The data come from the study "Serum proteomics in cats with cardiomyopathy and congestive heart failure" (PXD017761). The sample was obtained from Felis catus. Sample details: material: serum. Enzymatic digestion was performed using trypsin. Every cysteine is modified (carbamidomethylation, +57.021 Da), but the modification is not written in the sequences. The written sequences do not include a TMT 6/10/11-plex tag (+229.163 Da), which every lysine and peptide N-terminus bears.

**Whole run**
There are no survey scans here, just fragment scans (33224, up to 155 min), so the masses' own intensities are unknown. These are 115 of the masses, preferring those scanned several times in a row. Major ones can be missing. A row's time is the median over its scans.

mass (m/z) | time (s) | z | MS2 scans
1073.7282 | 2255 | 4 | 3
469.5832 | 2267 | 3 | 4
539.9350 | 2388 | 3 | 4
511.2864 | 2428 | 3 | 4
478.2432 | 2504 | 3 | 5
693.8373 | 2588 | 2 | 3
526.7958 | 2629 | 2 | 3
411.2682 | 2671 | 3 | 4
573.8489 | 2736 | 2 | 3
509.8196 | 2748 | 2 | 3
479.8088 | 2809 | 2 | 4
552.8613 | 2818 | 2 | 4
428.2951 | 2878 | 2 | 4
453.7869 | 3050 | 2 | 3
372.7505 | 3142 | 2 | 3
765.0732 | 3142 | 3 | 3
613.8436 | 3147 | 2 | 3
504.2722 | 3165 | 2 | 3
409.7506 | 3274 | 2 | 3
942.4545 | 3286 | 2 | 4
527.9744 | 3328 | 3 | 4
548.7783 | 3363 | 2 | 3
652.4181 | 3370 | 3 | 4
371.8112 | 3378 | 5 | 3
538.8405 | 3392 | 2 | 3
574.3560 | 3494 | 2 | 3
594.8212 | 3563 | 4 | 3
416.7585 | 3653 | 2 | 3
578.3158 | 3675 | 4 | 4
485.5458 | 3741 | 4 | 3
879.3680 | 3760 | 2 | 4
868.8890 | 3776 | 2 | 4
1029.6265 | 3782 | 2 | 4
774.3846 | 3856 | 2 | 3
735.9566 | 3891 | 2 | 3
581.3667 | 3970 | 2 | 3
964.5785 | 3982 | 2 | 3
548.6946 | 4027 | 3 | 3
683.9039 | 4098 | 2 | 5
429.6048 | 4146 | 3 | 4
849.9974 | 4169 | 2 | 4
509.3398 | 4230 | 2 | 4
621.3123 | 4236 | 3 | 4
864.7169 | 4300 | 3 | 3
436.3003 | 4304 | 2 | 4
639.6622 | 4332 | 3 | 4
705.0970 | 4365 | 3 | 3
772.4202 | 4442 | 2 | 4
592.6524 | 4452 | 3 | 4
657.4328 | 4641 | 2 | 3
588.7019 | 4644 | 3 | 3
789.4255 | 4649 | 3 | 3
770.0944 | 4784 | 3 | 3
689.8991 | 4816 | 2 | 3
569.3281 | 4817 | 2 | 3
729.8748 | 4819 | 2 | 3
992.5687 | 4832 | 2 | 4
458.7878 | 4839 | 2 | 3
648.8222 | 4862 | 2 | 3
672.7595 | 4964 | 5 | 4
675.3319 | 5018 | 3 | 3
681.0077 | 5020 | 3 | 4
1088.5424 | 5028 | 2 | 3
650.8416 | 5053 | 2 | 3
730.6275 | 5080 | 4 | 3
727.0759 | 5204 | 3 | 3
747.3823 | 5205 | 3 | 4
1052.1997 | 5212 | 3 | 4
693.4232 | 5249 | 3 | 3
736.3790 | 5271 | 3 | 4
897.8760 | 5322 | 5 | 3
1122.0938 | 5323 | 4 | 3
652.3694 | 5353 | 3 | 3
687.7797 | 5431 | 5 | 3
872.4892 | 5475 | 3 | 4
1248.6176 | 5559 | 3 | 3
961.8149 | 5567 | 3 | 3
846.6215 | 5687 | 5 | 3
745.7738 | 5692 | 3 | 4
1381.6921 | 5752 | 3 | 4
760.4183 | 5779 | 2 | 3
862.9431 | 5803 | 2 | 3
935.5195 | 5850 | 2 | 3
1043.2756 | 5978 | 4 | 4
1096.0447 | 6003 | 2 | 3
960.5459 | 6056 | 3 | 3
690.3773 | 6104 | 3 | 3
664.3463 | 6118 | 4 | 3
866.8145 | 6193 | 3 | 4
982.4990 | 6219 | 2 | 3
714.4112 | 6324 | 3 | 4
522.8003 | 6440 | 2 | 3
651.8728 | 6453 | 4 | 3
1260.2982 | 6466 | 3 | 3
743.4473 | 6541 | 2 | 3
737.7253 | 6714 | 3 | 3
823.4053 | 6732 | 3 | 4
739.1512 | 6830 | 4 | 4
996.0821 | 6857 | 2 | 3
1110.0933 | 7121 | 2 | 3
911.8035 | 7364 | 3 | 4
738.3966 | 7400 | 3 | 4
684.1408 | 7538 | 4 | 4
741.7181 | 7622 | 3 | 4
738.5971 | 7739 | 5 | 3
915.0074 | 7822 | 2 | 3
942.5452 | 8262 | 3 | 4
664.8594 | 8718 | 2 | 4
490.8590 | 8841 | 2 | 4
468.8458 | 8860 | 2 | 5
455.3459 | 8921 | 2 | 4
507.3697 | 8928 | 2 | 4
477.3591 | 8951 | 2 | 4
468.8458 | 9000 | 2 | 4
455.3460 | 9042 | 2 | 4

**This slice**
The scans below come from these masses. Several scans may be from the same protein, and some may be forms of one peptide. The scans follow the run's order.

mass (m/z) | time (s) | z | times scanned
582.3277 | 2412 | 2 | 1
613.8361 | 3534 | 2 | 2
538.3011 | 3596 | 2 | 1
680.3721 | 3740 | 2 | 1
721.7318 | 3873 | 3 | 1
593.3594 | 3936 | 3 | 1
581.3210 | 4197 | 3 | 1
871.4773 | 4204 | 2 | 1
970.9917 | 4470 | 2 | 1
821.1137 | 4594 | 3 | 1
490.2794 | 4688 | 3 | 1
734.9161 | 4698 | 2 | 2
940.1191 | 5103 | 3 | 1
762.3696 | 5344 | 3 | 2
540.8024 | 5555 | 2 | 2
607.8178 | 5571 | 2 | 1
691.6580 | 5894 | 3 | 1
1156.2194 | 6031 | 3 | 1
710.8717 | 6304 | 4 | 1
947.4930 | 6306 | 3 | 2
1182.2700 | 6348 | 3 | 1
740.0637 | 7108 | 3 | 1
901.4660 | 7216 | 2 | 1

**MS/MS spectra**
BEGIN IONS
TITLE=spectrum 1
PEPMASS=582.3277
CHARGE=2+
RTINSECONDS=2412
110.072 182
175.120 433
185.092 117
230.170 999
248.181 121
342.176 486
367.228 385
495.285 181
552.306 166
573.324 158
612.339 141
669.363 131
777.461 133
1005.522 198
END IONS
Peak identities: 110.072 = immonium H | 175.120 = y1 | 185.092 = PS internal | 230.170 = intact tag | 342.176 = y3-NH3 | 367.228 = b1 | 495.285 = b2 | 552.306 = b3 | 573.324 = parent-H2O 2+ | 612.339 = y6 | 669.363 = y7
Proposed peptides:
#1 HQGPGVPSR	0.98
Source protein: Ig lambda variable (A0A291NHB4)

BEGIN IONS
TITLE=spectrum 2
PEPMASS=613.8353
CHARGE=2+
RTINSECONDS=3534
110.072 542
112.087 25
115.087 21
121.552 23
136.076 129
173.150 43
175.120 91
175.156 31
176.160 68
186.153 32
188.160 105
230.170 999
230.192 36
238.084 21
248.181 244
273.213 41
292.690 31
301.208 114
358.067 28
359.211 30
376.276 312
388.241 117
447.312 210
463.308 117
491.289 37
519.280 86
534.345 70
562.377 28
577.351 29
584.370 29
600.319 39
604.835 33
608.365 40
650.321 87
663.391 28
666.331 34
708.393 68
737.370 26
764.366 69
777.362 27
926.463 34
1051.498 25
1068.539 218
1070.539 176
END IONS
Peak identities: 230.170 = intact tag | 273.213 = a1 | 301.208 = b1 | 376.276 = y1 | 388.241 = b2 | 463.308 = y2 | 491.289 = a3 | 519.280 = b3 | 577.351 = y3 | 604.835 = parent-H2O 2+ | 650.321 = b4 | 708.393 = y4 | 764.366 = b5 | 926.463 = y6
Proposed peptides:
#1 ASMMNSK	0.99
Source protein: Serpin domain-containing protein (SERPING1, A0ABI7Y7Z6)

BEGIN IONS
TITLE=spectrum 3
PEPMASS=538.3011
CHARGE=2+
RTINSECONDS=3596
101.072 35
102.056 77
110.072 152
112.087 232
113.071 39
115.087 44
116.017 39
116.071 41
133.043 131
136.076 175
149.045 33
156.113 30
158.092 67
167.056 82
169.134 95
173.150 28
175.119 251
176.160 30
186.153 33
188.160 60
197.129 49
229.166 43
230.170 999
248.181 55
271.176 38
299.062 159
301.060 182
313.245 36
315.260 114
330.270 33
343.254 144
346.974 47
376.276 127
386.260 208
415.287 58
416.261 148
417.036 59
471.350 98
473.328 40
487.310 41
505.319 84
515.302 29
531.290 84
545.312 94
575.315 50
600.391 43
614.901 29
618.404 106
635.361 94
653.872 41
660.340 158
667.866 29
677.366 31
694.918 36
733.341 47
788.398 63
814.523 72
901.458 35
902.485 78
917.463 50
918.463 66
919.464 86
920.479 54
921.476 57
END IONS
Peak identities: 101.072 = immonium Q | 112.087 = immonium R-NH3 | 158.092 = y1-NH3 | 175.119 = y1 | 230.170 = intact tag | 271.176 = y2-NH3 | 315.260 = a1 | 343.254 = b1 | 416.261 = y3 | 531.290 = y4 | 545.312 = b3 | 660.340 = b4 | 733.341 = y6 | 788.398 = b5
Proposed peptides:
#1 ISDDQLR	0.95
Source protein: Angiotensinogen (AGT, A0ABI7XUA2)

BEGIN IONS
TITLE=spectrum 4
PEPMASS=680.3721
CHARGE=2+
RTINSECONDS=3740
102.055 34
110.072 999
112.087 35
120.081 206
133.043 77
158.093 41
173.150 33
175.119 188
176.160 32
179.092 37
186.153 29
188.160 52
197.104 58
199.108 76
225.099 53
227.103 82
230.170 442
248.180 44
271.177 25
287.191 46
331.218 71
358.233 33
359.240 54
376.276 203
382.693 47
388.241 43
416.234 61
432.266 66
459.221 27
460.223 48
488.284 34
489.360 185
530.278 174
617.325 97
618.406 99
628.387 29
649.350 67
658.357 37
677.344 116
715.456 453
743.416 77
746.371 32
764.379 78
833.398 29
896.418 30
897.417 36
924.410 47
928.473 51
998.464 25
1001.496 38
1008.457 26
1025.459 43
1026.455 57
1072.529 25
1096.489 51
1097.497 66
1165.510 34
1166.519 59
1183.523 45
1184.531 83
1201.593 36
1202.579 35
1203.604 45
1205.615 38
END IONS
Peak identities: 102.055 = immonium E | 112.087 = immonium R-NH3 | 158.093 = y1-NH3 | 175.119 = y1 | 230.170 = intact tag | 271.177 = y2-NH3 | 331.218 = b1 | 359.240 = y3 | 432.266 = b2 | 488.284 = y4 | 617.325 = y5 | 628.387 = b4 | 743.416 = b5 | 928.473 = y8 | 1001.496 = b7 | 1072.529 = b8
Proposed peptides:
#1 TTPVDEEALR	0.90
Source protein: Angiotensinogen (AGT, A0ABI7XUA2)

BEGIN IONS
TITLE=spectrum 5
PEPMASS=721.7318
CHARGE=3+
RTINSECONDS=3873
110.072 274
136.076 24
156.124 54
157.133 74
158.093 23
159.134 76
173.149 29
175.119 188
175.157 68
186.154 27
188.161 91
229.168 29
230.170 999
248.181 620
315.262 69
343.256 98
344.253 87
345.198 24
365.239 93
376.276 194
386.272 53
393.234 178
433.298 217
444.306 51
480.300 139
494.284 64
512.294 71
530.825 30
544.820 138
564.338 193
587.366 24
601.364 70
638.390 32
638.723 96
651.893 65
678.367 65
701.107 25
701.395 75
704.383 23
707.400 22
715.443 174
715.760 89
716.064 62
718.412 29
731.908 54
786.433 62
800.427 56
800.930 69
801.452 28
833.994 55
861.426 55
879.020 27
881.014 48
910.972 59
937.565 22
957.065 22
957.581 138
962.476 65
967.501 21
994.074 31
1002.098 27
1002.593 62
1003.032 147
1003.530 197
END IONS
Peak identities: 110.072 = immonium H | 230.170 = intact tag | 315.262 = a1 | 343.256 = b1 | 376.276 = y1 | 433.298 = y2 | 480.300 = b5 2+ | 544.820 = b6 2+ | 564.338 = y3 | 601.364 = b7 2+ | 651.893 = b8 2+ | 701.395 = y4 | 716.064 = parent-NH3 3+ | 731.908 = b9 2+ | 800.427 = b10 2+ | 800.930 = b10 2+ 13C | 861.426 = y5 | 910.972 = y12 2+ | 962.476 = y6
Proposed peptides:
#1 ISGKDEITCHMGK	0.99
Source protein: Sushi domain-containing protein (CFH, A0ABI7ZF47)

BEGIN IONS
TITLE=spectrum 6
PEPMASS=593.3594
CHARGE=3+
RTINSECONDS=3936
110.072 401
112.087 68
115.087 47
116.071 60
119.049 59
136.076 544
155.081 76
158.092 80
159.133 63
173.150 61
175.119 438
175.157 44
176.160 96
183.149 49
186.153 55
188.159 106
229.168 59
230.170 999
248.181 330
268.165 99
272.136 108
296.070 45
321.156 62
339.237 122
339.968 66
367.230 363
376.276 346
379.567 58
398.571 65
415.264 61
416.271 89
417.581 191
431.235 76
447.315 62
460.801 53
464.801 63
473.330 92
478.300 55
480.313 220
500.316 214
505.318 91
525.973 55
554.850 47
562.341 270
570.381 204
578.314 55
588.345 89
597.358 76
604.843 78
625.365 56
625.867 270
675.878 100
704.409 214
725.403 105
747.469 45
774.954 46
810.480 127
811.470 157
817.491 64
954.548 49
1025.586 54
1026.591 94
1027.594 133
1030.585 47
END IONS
Peak identities: 136.076 = immonium Y | 230.170 = intact tag | 376.276 = y1 | 473.330 = y2 | 570.381 = y3 | 578.314 = b3 | 604.843 = b6 2+
Proposed peptides:
#1 YGQWSKPPK	0.95
Source protein: Sushi domain-containing protein (CFH, A0ABI7ZF47)

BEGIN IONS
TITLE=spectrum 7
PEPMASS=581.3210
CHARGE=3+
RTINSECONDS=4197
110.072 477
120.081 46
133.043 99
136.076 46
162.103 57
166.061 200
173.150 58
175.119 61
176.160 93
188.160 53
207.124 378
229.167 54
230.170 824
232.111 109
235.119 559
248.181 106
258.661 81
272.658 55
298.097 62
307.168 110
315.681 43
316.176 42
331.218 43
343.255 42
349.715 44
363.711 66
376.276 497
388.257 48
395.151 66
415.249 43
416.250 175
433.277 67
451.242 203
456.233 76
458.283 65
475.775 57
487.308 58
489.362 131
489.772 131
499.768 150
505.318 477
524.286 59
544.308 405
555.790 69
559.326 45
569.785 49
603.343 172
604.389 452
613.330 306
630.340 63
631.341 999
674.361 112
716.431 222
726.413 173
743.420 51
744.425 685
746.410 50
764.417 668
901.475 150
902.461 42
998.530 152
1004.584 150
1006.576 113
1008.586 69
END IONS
Peak identities: 110.072 = immonium H | 133.043 = immonium C(cam) | 207.124 = PH-CO internal | 230.170 = intact tag | 235.119 = PH internal | 298.097 = HC internal | 376.276 = y1 | 388.257 = a1 | 395.151 = PHC internal | 416.250 = b1 | 451.242 = y5 2+ | 487.308 = y2-H2O | 489.772 = b6 2+ | 499.768 = y6 2+ | 505.318 = y2 | 544.308 = b2 | 569.785 = b7 2+ | 603.343 = a3 | 604.389 = y3 | 613.330 = b3-H2O | 631.341 = b3 | 716.431 = a4 | 726.413 = b4-H2O | 744.425 = b4 | 746.410 = y4-H2O | 764.417 = y4 | 901.475 = y5 | 998.530 = y6
Proposed peptides:
#1 WQSIPHCVEK	0.99
Source protein: Sushi domain-containing protein (CFH, A0ABI7ZF47)

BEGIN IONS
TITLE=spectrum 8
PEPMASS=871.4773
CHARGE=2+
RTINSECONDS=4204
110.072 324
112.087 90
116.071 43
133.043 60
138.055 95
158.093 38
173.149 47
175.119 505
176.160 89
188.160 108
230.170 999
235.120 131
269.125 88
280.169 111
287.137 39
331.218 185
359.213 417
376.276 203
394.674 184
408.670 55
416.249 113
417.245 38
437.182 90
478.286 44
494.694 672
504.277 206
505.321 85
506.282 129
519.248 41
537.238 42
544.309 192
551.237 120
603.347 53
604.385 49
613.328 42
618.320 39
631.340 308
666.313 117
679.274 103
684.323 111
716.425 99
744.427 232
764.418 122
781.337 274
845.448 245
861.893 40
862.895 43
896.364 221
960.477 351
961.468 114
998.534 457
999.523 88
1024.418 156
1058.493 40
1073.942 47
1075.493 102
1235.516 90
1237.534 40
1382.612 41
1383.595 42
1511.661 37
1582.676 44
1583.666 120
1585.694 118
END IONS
Same neutral mass as scan 7, at another charge and at about the same time. Recurring here: scan 7's b2, b3, b4, y1, y2, y3, y4 and y6.
Peak identities: 110.072 = immonium H | 133.043 = immonium C(cam) | 230.170 = intact tag | 376.276 = y1 | 416.249 = b1 | 505.321 = y2 | 544.309 = b2 | 603.347 = a3 | 604.385 = y3 | 613.328 = b3-H2O | 631.340 = b3 | 716.425 = a4 | 744.427 = b4 | 764.418 = y4 | 998.534 = y6
Proposed peptides:
#1 WQSIPHCVEK	0.99
Source protein: Sushi domain-containing protein (CFH, A0ABI7ZF47)

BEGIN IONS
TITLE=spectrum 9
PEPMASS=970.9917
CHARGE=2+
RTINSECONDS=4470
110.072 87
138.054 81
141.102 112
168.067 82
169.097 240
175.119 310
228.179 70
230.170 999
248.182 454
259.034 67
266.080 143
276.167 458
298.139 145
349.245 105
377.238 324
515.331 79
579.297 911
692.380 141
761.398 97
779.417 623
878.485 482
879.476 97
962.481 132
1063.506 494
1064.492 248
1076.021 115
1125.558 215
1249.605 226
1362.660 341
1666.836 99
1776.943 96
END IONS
Peak identities: 175.119 = y1 | 230.170 = intact tag | 276.167 = y2 | 349.245 = a1 | 377.238 = b1 | 579.297 = b3 | 692.380 = b4 | 761.398 = b5-H2O | 779.417 = b5 | 878.485 = b6 | 962.481 = parent-NH3 2+ | 1063.506 = y10 | 1249.605 = y12
Proposed peptides:
#1 FSDLSVPSQSSTAETR	0.90
Source protein: Serpin domain-containing protein (SERPING1, A0ABI7Y7Z6)

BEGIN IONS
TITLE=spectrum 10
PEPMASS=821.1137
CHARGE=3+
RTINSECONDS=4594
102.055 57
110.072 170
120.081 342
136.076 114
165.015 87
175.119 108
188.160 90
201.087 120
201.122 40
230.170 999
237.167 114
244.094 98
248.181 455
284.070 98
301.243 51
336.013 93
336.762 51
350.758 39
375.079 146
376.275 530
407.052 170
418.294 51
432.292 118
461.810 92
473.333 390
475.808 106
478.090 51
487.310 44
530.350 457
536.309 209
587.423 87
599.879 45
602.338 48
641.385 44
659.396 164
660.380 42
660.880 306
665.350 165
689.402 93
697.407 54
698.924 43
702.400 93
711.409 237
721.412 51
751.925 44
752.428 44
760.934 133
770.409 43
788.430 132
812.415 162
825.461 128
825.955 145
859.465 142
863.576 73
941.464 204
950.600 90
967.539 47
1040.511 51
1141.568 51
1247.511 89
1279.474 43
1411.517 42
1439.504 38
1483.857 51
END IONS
Peak identities: 102.055 = immonium E | 120.081 = immonium F | 136.076 = immonium Y | 230.170 = intact tag | 350.758 = b2 2+ | 376.275 = y1 | 432.292 = b3 2+ | 475.808 = b4 2+ | 536.309 = y2 | 587.423 = b1 | 660.880 = b8 2+ | 665.350 = y3 | 702.400 = b9-H2O 2+ | 711.409 = b9 2+ | 751.925 = b10-H2O 2+ | 752.428 = b10-NH3 2+ | 760.934 = b10 2+ | 812.415 = y4 | 825.461 = b11 2+ | 825.955 = b11 2+ 13C | 863.576 = b3 | 941.464 = y5 | 950.600 = b4 | 1040.511 = y6 | 1141.568 = y7
Proposed peptides:
#1 KLYSPTGDTVEFECK	0.99
Source protein: Sushi domain-containing protein (CFH, A0ABI7ZF47)

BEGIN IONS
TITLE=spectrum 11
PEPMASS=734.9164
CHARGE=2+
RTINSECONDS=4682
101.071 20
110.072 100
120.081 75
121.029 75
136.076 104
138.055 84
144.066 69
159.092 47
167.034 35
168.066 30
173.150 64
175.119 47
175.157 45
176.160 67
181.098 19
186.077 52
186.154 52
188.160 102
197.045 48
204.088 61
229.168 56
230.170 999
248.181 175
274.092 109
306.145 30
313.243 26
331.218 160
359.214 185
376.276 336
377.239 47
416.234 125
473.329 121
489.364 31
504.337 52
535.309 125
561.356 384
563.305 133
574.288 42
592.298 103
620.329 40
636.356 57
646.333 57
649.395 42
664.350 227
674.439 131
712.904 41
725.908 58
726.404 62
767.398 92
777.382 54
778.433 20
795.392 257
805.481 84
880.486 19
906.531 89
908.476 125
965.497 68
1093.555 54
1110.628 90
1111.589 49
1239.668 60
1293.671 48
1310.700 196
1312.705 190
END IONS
Peak identities: 101.071 = immonium Q | 120.081 = immonium F | 230.170 = intact tag | 306.145 = GFT internal | 331.218 = a1 | 359.214 = b1 | 376.276 = y1 | 416.234 = b2 | 504.337 = y2 | 535.309 = a3 | 561.356 = y3 | 563.305 = b3 | 636.356 = a4 | 646.333 = b4-H2O | 664.350 = b4 | 674.439 = y4 | 725.908 = parent-H2O 2+ | 726.404 = parent-NH3 2+ | 767.398 = a5 | 777.382 = b5-H2O | 795.392 = b5 | 805.481 = y5 | 880.486 = a6 | 906.531 = y6 | 908.476 = b6 | 965.497 = b7 | 1093.555 = b8 | 1110.628 = y8
Proposed peptides:
#1 EGFTMIGQK	0.99
Source protein: Sushi domain-containing protein (CFH, A0ABI7ZF47)

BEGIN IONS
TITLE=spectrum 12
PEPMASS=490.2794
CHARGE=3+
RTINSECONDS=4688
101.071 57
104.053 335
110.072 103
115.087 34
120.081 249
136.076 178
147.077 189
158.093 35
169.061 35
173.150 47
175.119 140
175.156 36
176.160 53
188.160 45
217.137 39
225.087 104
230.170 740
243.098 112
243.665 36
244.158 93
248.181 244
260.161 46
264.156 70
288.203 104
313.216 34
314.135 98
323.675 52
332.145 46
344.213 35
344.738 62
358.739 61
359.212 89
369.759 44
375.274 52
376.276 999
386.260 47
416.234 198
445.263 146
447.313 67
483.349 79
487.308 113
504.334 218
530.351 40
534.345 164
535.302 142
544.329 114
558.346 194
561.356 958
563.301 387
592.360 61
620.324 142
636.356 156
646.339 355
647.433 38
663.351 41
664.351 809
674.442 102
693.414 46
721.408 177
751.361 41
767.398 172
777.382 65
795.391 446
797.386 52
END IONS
Same neutral mass as scan 11, at another charge and at about the same time. Shared peaks include that scan's b2, b3, b4, b5, y1, y2, y3 and y4.
Peak identities: 101.071 = immonium Q | 104.053 = immonium M | 120.081 = immonium F | 230.170 = intact tag | 244.158 = y2-NH3 2+ | 359.212 = b1 | 376.276 = y1 | 416.234 = b2 | 487.308 = y2-NH3 | 504.334 = y2 | 544.329 = y3-NH3 | 561.356 = y3 | 563.301 = b3 | 636.356 = a4 | 646.339 = b4-H2O | 664.351 = b4 | 674.442 = y4 | 767.398 = a5 | 777.382 = b5-H2O | 795.391 = b5
Proposed peptides:
#1 EGFTMIGQK	0.99
Source protein: Sushi domain-containing protein (CFH, A0ABI7ZF47)

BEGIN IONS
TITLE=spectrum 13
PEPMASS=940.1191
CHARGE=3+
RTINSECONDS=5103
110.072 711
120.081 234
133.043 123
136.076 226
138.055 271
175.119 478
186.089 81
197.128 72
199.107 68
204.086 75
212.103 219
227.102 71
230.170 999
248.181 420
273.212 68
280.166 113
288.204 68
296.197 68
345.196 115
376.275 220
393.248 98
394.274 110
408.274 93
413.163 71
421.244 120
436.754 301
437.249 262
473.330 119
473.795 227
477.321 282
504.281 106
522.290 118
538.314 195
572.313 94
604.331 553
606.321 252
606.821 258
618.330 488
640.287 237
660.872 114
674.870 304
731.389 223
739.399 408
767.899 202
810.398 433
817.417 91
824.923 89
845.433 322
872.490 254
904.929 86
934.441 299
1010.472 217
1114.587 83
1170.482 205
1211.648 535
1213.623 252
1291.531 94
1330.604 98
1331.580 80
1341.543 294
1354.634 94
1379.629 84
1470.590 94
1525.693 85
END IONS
Peak identities: 133.043 = immonium C(cam) | 136.076 = immonium Y | 175.119 = y1 | 230.170 = intact tag | 345.196 = b1 | 408.274 = b3 2+ | 473.795 = b4 2+ | 538.314 = b5 2+ | 618.330 = b6 2+ | 640.287 = y5 | 674.870 = b7 2+ | 739.399 = b8 2+ | 767.899 = b9 2+ | 810.398 = y7 | 824.923 = b10 2+ | 904.929 = b11 2+ | 934.441 = parent-NH3 3+ | 1010.472 = y9 | 1170.482 = y10 | 1341.543 = y12 | 1470.590 = y13
Proposed peptides:
#1 DKLMECLEGNCAEGLGMNYR	0.99
Source protein: Prothrombin (F2, A0ABI7XSQ2)

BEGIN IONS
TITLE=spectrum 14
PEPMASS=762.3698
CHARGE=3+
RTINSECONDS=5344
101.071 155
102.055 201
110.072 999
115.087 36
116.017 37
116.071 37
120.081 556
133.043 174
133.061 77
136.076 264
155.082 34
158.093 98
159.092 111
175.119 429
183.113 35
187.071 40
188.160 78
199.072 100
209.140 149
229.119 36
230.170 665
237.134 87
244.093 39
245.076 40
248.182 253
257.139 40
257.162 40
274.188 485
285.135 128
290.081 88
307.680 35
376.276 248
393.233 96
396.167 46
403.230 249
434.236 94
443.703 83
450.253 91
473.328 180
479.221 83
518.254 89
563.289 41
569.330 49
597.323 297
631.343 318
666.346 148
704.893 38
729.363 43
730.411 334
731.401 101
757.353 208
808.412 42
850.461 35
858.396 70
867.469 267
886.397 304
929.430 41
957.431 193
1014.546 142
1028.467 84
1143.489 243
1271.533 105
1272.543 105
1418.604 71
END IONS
Peak identities: 101.071 = immonium Q | 102.055 = immonium E | 110.072 = immonium H | 120.081 = immonium F | 133.043 = immonium C(cam) | 136.076 = immonium Y | 158.093 = y1-NH3 | 175.119 = y1 | 187.071 = AD internal | 209.140 = HV-CO internal | 229.119 = LD internal | 230.170 = intact tag | 237.134 = HV internal | 244.093 = DQ internal | 245.076 = DE internal | 257.139 = FH-CO internal | 257.162 = y2-NH3 | 274.188 = y2 | 285.135 = FH internal | 290.081 = CE internal | 393.233 = b1 | 403.230 = y3 | 434.236 = y7 2+ | 450.253 = b2 | 518.254 = y4 | 563.289 = y9-NH3 2+ | 569.330 = a3 | 597.323 = b3 | 631.343 = y5 | 729.363 = a4 | 730.411 = y6 | 757.353 = b4 | 858.396 = a5 | 867.469 = y7 | 886.397 = b5 | 957.431 = b6 | 1014.546 = y8 | 1028.467 = b7 | 1143.489 = b8 | 1418.604 = b10
Proposed peptides:
#1 YGFCEAADQFHVLDEVR	0.99
Source protein: Complement C8 gamma chain (C8G, A0ABI8AH58)

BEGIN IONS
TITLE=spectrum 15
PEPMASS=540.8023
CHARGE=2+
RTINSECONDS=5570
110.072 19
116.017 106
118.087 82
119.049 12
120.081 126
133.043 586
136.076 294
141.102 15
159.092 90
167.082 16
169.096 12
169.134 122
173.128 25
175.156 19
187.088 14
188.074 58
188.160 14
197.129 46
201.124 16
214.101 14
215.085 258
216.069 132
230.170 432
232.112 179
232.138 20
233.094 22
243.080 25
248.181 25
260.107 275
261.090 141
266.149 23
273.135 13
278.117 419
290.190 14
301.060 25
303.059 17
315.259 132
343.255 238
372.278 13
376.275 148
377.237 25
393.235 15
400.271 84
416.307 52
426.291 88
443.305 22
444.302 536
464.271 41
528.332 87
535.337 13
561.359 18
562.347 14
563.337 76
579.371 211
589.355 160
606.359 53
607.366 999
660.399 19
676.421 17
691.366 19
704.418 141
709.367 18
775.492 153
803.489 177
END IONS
Peak identities: 118.087 = y1 | 133.043 = immonium C(cam) | 136.076 = immonium Y | 169.134 = PV-CO internal | 197.129 = PV internal | 230.170 = intact tag | 260.107 = y2-H2O | 278.117 = y2 | 315.259 = a1 | 343.255 = b1 | 416.307 = a2 | 426.291 = b2-H2O | 444.302 = b2 | 579.371 = a3 | 589.355 = b3-H2O | 607.366 = b3 | 676.421 = a4 | 704.418 = b4 | 775.492 = a5 | 803.489 = b5
Proposed peptides:
#1 LTYPVCV	0.99
Source protein: Sushi domain-containing protein (CFH, A0ABI7ZF47)

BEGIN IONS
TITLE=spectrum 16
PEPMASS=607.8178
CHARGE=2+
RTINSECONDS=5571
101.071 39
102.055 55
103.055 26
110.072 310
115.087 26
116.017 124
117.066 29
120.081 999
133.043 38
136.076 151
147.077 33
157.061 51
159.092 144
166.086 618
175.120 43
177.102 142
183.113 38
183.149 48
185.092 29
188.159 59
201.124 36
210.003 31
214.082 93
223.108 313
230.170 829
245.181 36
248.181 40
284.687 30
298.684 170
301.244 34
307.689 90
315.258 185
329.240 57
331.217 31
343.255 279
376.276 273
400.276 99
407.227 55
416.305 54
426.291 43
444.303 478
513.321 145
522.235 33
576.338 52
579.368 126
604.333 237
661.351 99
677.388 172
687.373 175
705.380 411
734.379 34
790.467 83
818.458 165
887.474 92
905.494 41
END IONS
Peak identities: 120.081 = immonium F | 133.043 = immonium C(cam) | 166.086 = y1 | 183.113 = LS-H2O internal | 201.124 = LS internal | 223.108 = y2 | 230.170 = intact tag | 315.258 = a1 | 343.255 = b1 | 416.305 = a2 | 426.291 = b2-H2O | 444.303 = b2 | 576.338 = a3 | 604.333 = b3 | 677.388 = a4 | 687.373 = b4-H2O | 705.380 = b4 | 790.467 = a5 | 818.458 = b5 | 905.494 = b6
Proposed peptides:
#1 LTCTLSSGF	0.99
Source protein: a variant or close relative of Ig lambda variable (A0A291NHB4)

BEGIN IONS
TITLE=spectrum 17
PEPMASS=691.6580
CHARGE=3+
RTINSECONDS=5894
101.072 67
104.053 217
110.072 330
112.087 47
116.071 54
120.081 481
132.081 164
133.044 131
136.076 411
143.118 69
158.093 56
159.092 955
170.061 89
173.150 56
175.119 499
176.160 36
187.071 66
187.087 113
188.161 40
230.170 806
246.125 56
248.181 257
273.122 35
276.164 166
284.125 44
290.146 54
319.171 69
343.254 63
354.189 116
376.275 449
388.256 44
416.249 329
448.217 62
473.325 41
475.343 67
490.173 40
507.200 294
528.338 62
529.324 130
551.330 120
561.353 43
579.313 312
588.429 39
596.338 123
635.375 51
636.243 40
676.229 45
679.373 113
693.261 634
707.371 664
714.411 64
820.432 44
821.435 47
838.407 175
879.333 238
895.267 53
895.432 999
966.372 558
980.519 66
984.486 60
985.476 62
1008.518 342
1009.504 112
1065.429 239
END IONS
Peak identities: 101.072 = immonium Q | 104.053 = immonium M | 112.087 = immonium R-NH3 | 133.044 = immonium C(cam) | 136.076 = immonium Y | 158.093 = y1-NH3 | 159.092 = immonium W | 175.119 = y1 | 187.071 = GE internal | 230.170 = intact tag | 273.122 = y2-NH3 | 290.146 = y2 | 388.256 = a1 | 416.249 = b1 | 490.173 = y4-NH3 | 507.200 = y4 | 579.313 = b2 | 636.243 = y5 | 676.229 = y6-NH3 | 679.373 = a3 | 693.261 = y6 | 707.371 = b3 | 838.407 = b4 | 879.333 = y7 | 895.432 = b5 | 966.372 = y8 | 980.519 = a6 | 1008.518 = b6 | 1065.429 = y9
Proposed peptides:
#1 WYQMGIVSWGEGCDR	0.99
Source protein: Prothrombin (F2, A0ABI7XSQ2)

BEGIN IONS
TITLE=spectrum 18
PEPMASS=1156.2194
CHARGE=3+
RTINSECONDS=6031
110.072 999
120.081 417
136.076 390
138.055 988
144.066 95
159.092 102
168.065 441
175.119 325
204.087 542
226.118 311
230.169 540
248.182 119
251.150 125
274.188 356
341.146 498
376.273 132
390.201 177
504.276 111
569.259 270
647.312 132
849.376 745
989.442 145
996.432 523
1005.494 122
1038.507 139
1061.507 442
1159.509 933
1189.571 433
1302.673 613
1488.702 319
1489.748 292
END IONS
Peak identities: 110.072 = immonium H | 120.081 = immonium F | 136.076 = immonium Y | 159.092 = immonium W | 175.119 = y1 | 226.118 = PQ internal | 230.169 = intact tag | 251.150 = LH internal | 274.188 = y2 | 341.146 = PQD internal | 390.201 = b1 | 504.276 = y4 | 569.259 = PQDID internal | 647.312 = b3 | 849.376 = b5 | 989.442 = b14 2+ | 996.432 = b6 | 1061.507 = y10 | 1159.509 = b7 | 1189.571 = y11 | 1302.673 = y12
Proposed peptides:
#1 CWASDFYPQDIDLHWIQGGNTVETEVR as its M+1 isotope	0.90
Source protein: Ig-like domain-containing protein (AZGP1, A0ABI7WDX1)

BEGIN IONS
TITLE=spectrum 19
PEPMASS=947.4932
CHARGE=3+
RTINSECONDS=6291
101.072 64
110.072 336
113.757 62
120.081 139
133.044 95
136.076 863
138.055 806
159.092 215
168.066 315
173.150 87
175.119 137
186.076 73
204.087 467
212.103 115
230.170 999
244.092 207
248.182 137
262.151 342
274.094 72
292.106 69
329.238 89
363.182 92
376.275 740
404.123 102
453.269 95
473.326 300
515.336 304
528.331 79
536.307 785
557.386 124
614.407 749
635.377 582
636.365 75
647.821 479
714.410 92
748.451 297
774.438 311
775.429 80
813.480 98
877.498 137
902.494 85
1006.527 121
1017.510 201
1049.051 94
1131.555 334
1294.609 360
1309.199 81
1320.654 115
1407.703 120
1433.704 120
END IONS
Peak identities: 101.072 = immonium Q | 133.044 = immonium C(cam) | 136.076 = immonium Y | 230.170 = intact tag | 244.092 = QD internal | 329.238 = b1 | 376.275 = y1 | 404.123 = CQD internal | 515.336 = b3 | 536.307 = y2 | 614.407 = b4 | 635.377 = y3 | 748.451 = y4 | 774.438 = b5 | 877.498 = y5 | 902.494 = b6 | 1006.527 = y6 | 1017.510 = b7 | 1131.555 = b8 | 1294.609 = b9 | 1320.654 = y9 | 1407.703 = b10
Proposed peptides:
#1 VSVVCQDNYIIQDAEEIVCK	0.99
Source protein: Sushi domain-containing protein (CFH, A0ABI7ZF47)

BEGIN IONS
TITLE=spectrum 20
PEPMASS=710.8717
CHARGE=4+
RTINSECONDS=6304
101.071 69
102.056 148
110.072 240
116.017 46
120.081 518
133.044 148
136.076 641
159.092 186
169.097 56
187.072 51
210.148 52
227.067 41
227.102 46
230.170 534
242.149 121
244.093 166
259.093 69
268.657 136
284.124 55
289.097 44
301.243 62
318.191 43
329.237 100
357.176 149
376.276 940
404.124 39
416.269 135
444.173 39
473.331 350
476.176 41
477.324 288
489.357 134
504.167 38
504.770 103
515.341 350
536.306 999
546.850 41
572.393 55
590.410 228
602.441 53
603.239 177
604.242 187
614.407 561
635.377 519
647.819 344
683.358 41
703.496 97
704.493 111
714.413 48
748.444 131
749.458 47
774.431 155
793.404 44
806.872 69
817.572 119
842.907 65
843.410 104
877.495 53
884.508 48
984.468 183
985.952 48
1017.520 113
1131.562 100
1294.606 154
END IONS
The same neutral mass as scan 19, at another charge and at about the same time. Recurring here: scan 19's b7, b8, b9, y1, y2, y3, y4 and y5.
Peak identities: 101.071 = immonium Q | 102.056 = immonium E | 133.044 = immonium C(cam) | 136.076 = immonium Y | 187.072 = DA internal | 230.170 = intact tag | 242.149 = IQ internal | 244.093 = QD internal | 259.093 = EE internal | 268.657 = y2 2+ | 289.097 = CQ internal | 301.243 = a1 | 318.191 = y3 2+ | 329.237 = b1 | 357.176 = IQD internal | 376.276 = y1 | 404.124 = CQD internal | 416.269 = b2 | 444.173 = QDAE internal | 515.341 = b3 | 536.306 = y2 | 614.407 = b4 | 635.377 = y3 | 748.444 = y4 | 774.431 = b5 | 877.495 = y5 | 1017.520 = b7 | 1131.562 = b8 | 1294.606 = b9
Proposed peptides:
#1 VSVVCQDNYIIQDAEEIVCK	0.99
Source protein: Sushi domain-containing protein (CFH, A0ABI7ZF47)

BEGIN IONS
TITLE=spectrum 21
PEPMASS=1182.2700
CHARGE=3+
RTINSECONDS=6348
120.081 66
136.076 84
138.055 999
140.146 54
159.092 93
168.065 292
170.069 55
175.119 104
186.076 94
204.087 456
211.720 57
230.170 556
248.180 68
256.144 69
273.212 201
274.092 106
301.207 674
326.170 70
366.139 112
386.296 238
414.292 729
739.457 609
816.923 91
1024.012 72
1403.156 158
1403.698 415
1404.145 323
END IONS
Peak identities: 159.092 = immonium W | 175.119 = y1 | 230.170 = intact tag | 273.212 = a1 | 301.207 = b1 | 326.170 = PLD internal | 386.296 = a2 | 414.292 = b2 | 739.457 = b5 | 816.923 = y11 2+ | 1024.012 = y15 2+ | 1403.156 = y21 2+
Proposed peptides:
#1 AIPLDPWSQMEGIEDWEKESELQQAR as its M+1 isotope	0.60
#2 something unlisted	0.40
Source protein: Ig-like domain-containing protein (AZGP1, A0ABI7WDX1), if the peptide is right

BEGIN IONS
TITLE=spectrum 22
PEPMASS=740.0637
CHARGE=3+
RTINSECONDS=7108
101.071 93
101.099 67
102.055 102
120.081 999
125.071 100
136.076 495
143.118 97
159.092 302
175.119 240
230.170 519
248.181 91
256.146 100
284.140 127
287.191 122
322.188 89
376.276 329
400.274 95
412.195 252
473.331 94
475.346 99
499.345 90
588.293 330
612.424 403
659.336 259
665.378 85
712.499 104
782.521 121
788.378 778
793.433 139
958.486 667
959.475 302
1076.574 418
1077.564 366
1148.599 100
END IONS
Peak identities: 101.071 = immonium Q | 102.055 = immonium E | 120.081 = immonium F | 159.092 = immonium W | 175.119 = y1 | 230.170 = intact tag | 256.146 = PW-CO internal | 284.140 = PW internal | 287.191 = b1 | 322.188 = y2 | 412.195 = PWQ internal | 588.293 = b3 | 659.336 = b4 | 665.378 = y5 | 788.378 = b5 | 793.433 = y6 | 958.486 = b7 | 1076.574 = y8
Proposed peptides:
#1 GWDAEIGIAPWQVMLFR	0.99
Source protein: Prothrombin (F2, A0ABI7XSQ2)

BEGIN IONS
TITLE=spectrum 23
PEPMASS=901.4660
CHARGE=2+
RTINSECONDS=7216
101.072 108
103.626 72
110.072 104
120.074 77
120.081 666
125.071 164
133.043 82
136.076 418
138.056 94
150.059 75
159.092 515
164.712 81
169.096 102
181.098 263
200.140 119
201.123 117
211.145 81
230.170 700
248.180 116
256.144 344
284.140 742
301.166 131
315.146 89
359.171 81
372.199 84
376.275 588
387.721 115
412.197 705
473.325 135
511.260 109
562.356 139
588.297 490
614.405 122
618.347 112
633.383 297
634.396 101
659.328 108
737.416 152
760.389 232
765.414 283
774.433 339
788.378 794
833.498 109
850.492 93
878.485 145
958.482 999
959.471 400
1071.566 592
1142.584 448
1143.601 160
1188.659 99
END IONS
Against scan 22, this peptide measures about 416.25 Da lighter. The peaks in common include scan 22's b3, b4, b5 and b7.
Peak identities: 101.072 = immonium Q | 150.059 = y1 | 159.092 = immonium W | 230.170 = intact tag | 359.171 = y3-H2O | 412.197 = PWQ internal | 588.297 = b3 | 659.328 = b4 | 788.378 = b5 | 958.482 = b7 | 1071.566 = b8 | 1142.584 = b9 | 1143.601 = y10
Proposed peptides:
#1 GWDAEIGIAPWQVM	0.99
Source protein: Prothrombin (F2, A0ABI7XSQ2)

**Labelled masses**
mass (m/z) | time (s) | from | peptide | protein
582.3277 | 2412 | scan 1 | HQGPGVPSR | Ig lambda variable (A0A291NHB4)
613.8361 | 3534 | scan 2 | ASMMNSK | SERPING1
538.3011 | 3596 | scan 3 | ISDDQLR | AGT
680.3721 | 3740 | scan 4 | TTPVDEEALR | AGT
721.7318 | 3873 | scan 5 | ISGKDEITCHMGK | CFH
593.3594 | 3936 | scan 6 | YGQWSKPPK | CFH
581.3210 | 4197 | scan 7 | WQSIPHCVEK | CFH
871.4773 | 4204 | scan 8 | WQSIPHCVEK | CFH
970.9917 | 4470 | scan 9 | FSDLSVPSQSSTAETR | SERPING1
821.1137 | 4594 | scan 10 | KLYSPTGDTVEFECK | CFH
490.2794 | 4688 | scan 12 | EGFTMIGQK | CFH
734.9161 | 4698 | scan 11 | EGFTMIGQK | CFH
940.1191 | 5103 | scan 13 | DKLMECLEGNCAEGLGMNYR | Prothrombin (A0ABI7XSQ2)
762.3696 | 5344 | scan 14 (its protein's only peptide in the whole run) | YGFCEAADQFHVLDEVR | C8G (rests on one peptide)
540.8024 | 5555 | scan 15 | LTYPVCV | CFH
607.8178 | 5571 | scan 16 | LTCTLSSGF | a variant or close relative of Ig lambda variable (A0A291NHB4)
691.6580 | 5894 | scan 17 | WYQMGIVSWGEGCDR | Prothrombin (A0ABI7XSQ2)
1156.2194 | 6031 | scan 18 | CWASDFYPQDIDLHWIQGGNTVETEVR as its M+1 isotope | AZGP1
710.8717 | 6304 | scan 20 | VSVVCQDNYIIQDAEEIVCK | CFH
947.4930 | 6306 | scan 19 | VSVVCQDNYIIQDAEEIVCK | CFH
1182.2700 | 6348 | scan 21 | AIPLDPWSQMEGIEDWEKESELQQAR as its M+1 isotope (uncertain) | AZGP1, if the peptide is right
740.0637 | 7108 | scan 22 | GWDAEIGIAPWQVMLFR | Prothrombin (A0ABI7XSQ2)
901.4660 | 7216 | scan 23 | GWDAEIGIAPWQVM | Prothrombin (A0ABI7XSQ2)

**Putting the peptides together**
- Scans 1 and 16: 2 peptides of Ig lambda variable (A0A291NHB4) or of its close relatives.
- Scans 2 and 9: 2 peptides of Serpin domain-containing protein (SERPING1, A0ABI7Y7Z6). These scans cover residues 22-37 and 334-340 of its 512 residues.
- Scans 3 and 4: 2 peptides of Angiotensinogen (AGT, A0ABI7XUA2). These scans cover residues 67-76 and 406-412 of its 478 residues.
- Scans 5, 6, 7, 8, 10, 11, 12, 15, 19 and 20: 7 peptides of Sushi domain-containing protein (CFH, A0ABI7ZF47). These scans cover residues 721-729, 834-853, 857-866, 914-926, 1102-1110, 1136-1150 and 1171-1177 of its 1181 residues.
- Scans 13, 17, 22 and 23: 4 peptides of Prothrombin (F2, A0ABI7XSQ2). These scans cover residues 99-118, 367-383 and 582-596 of its 622 residues.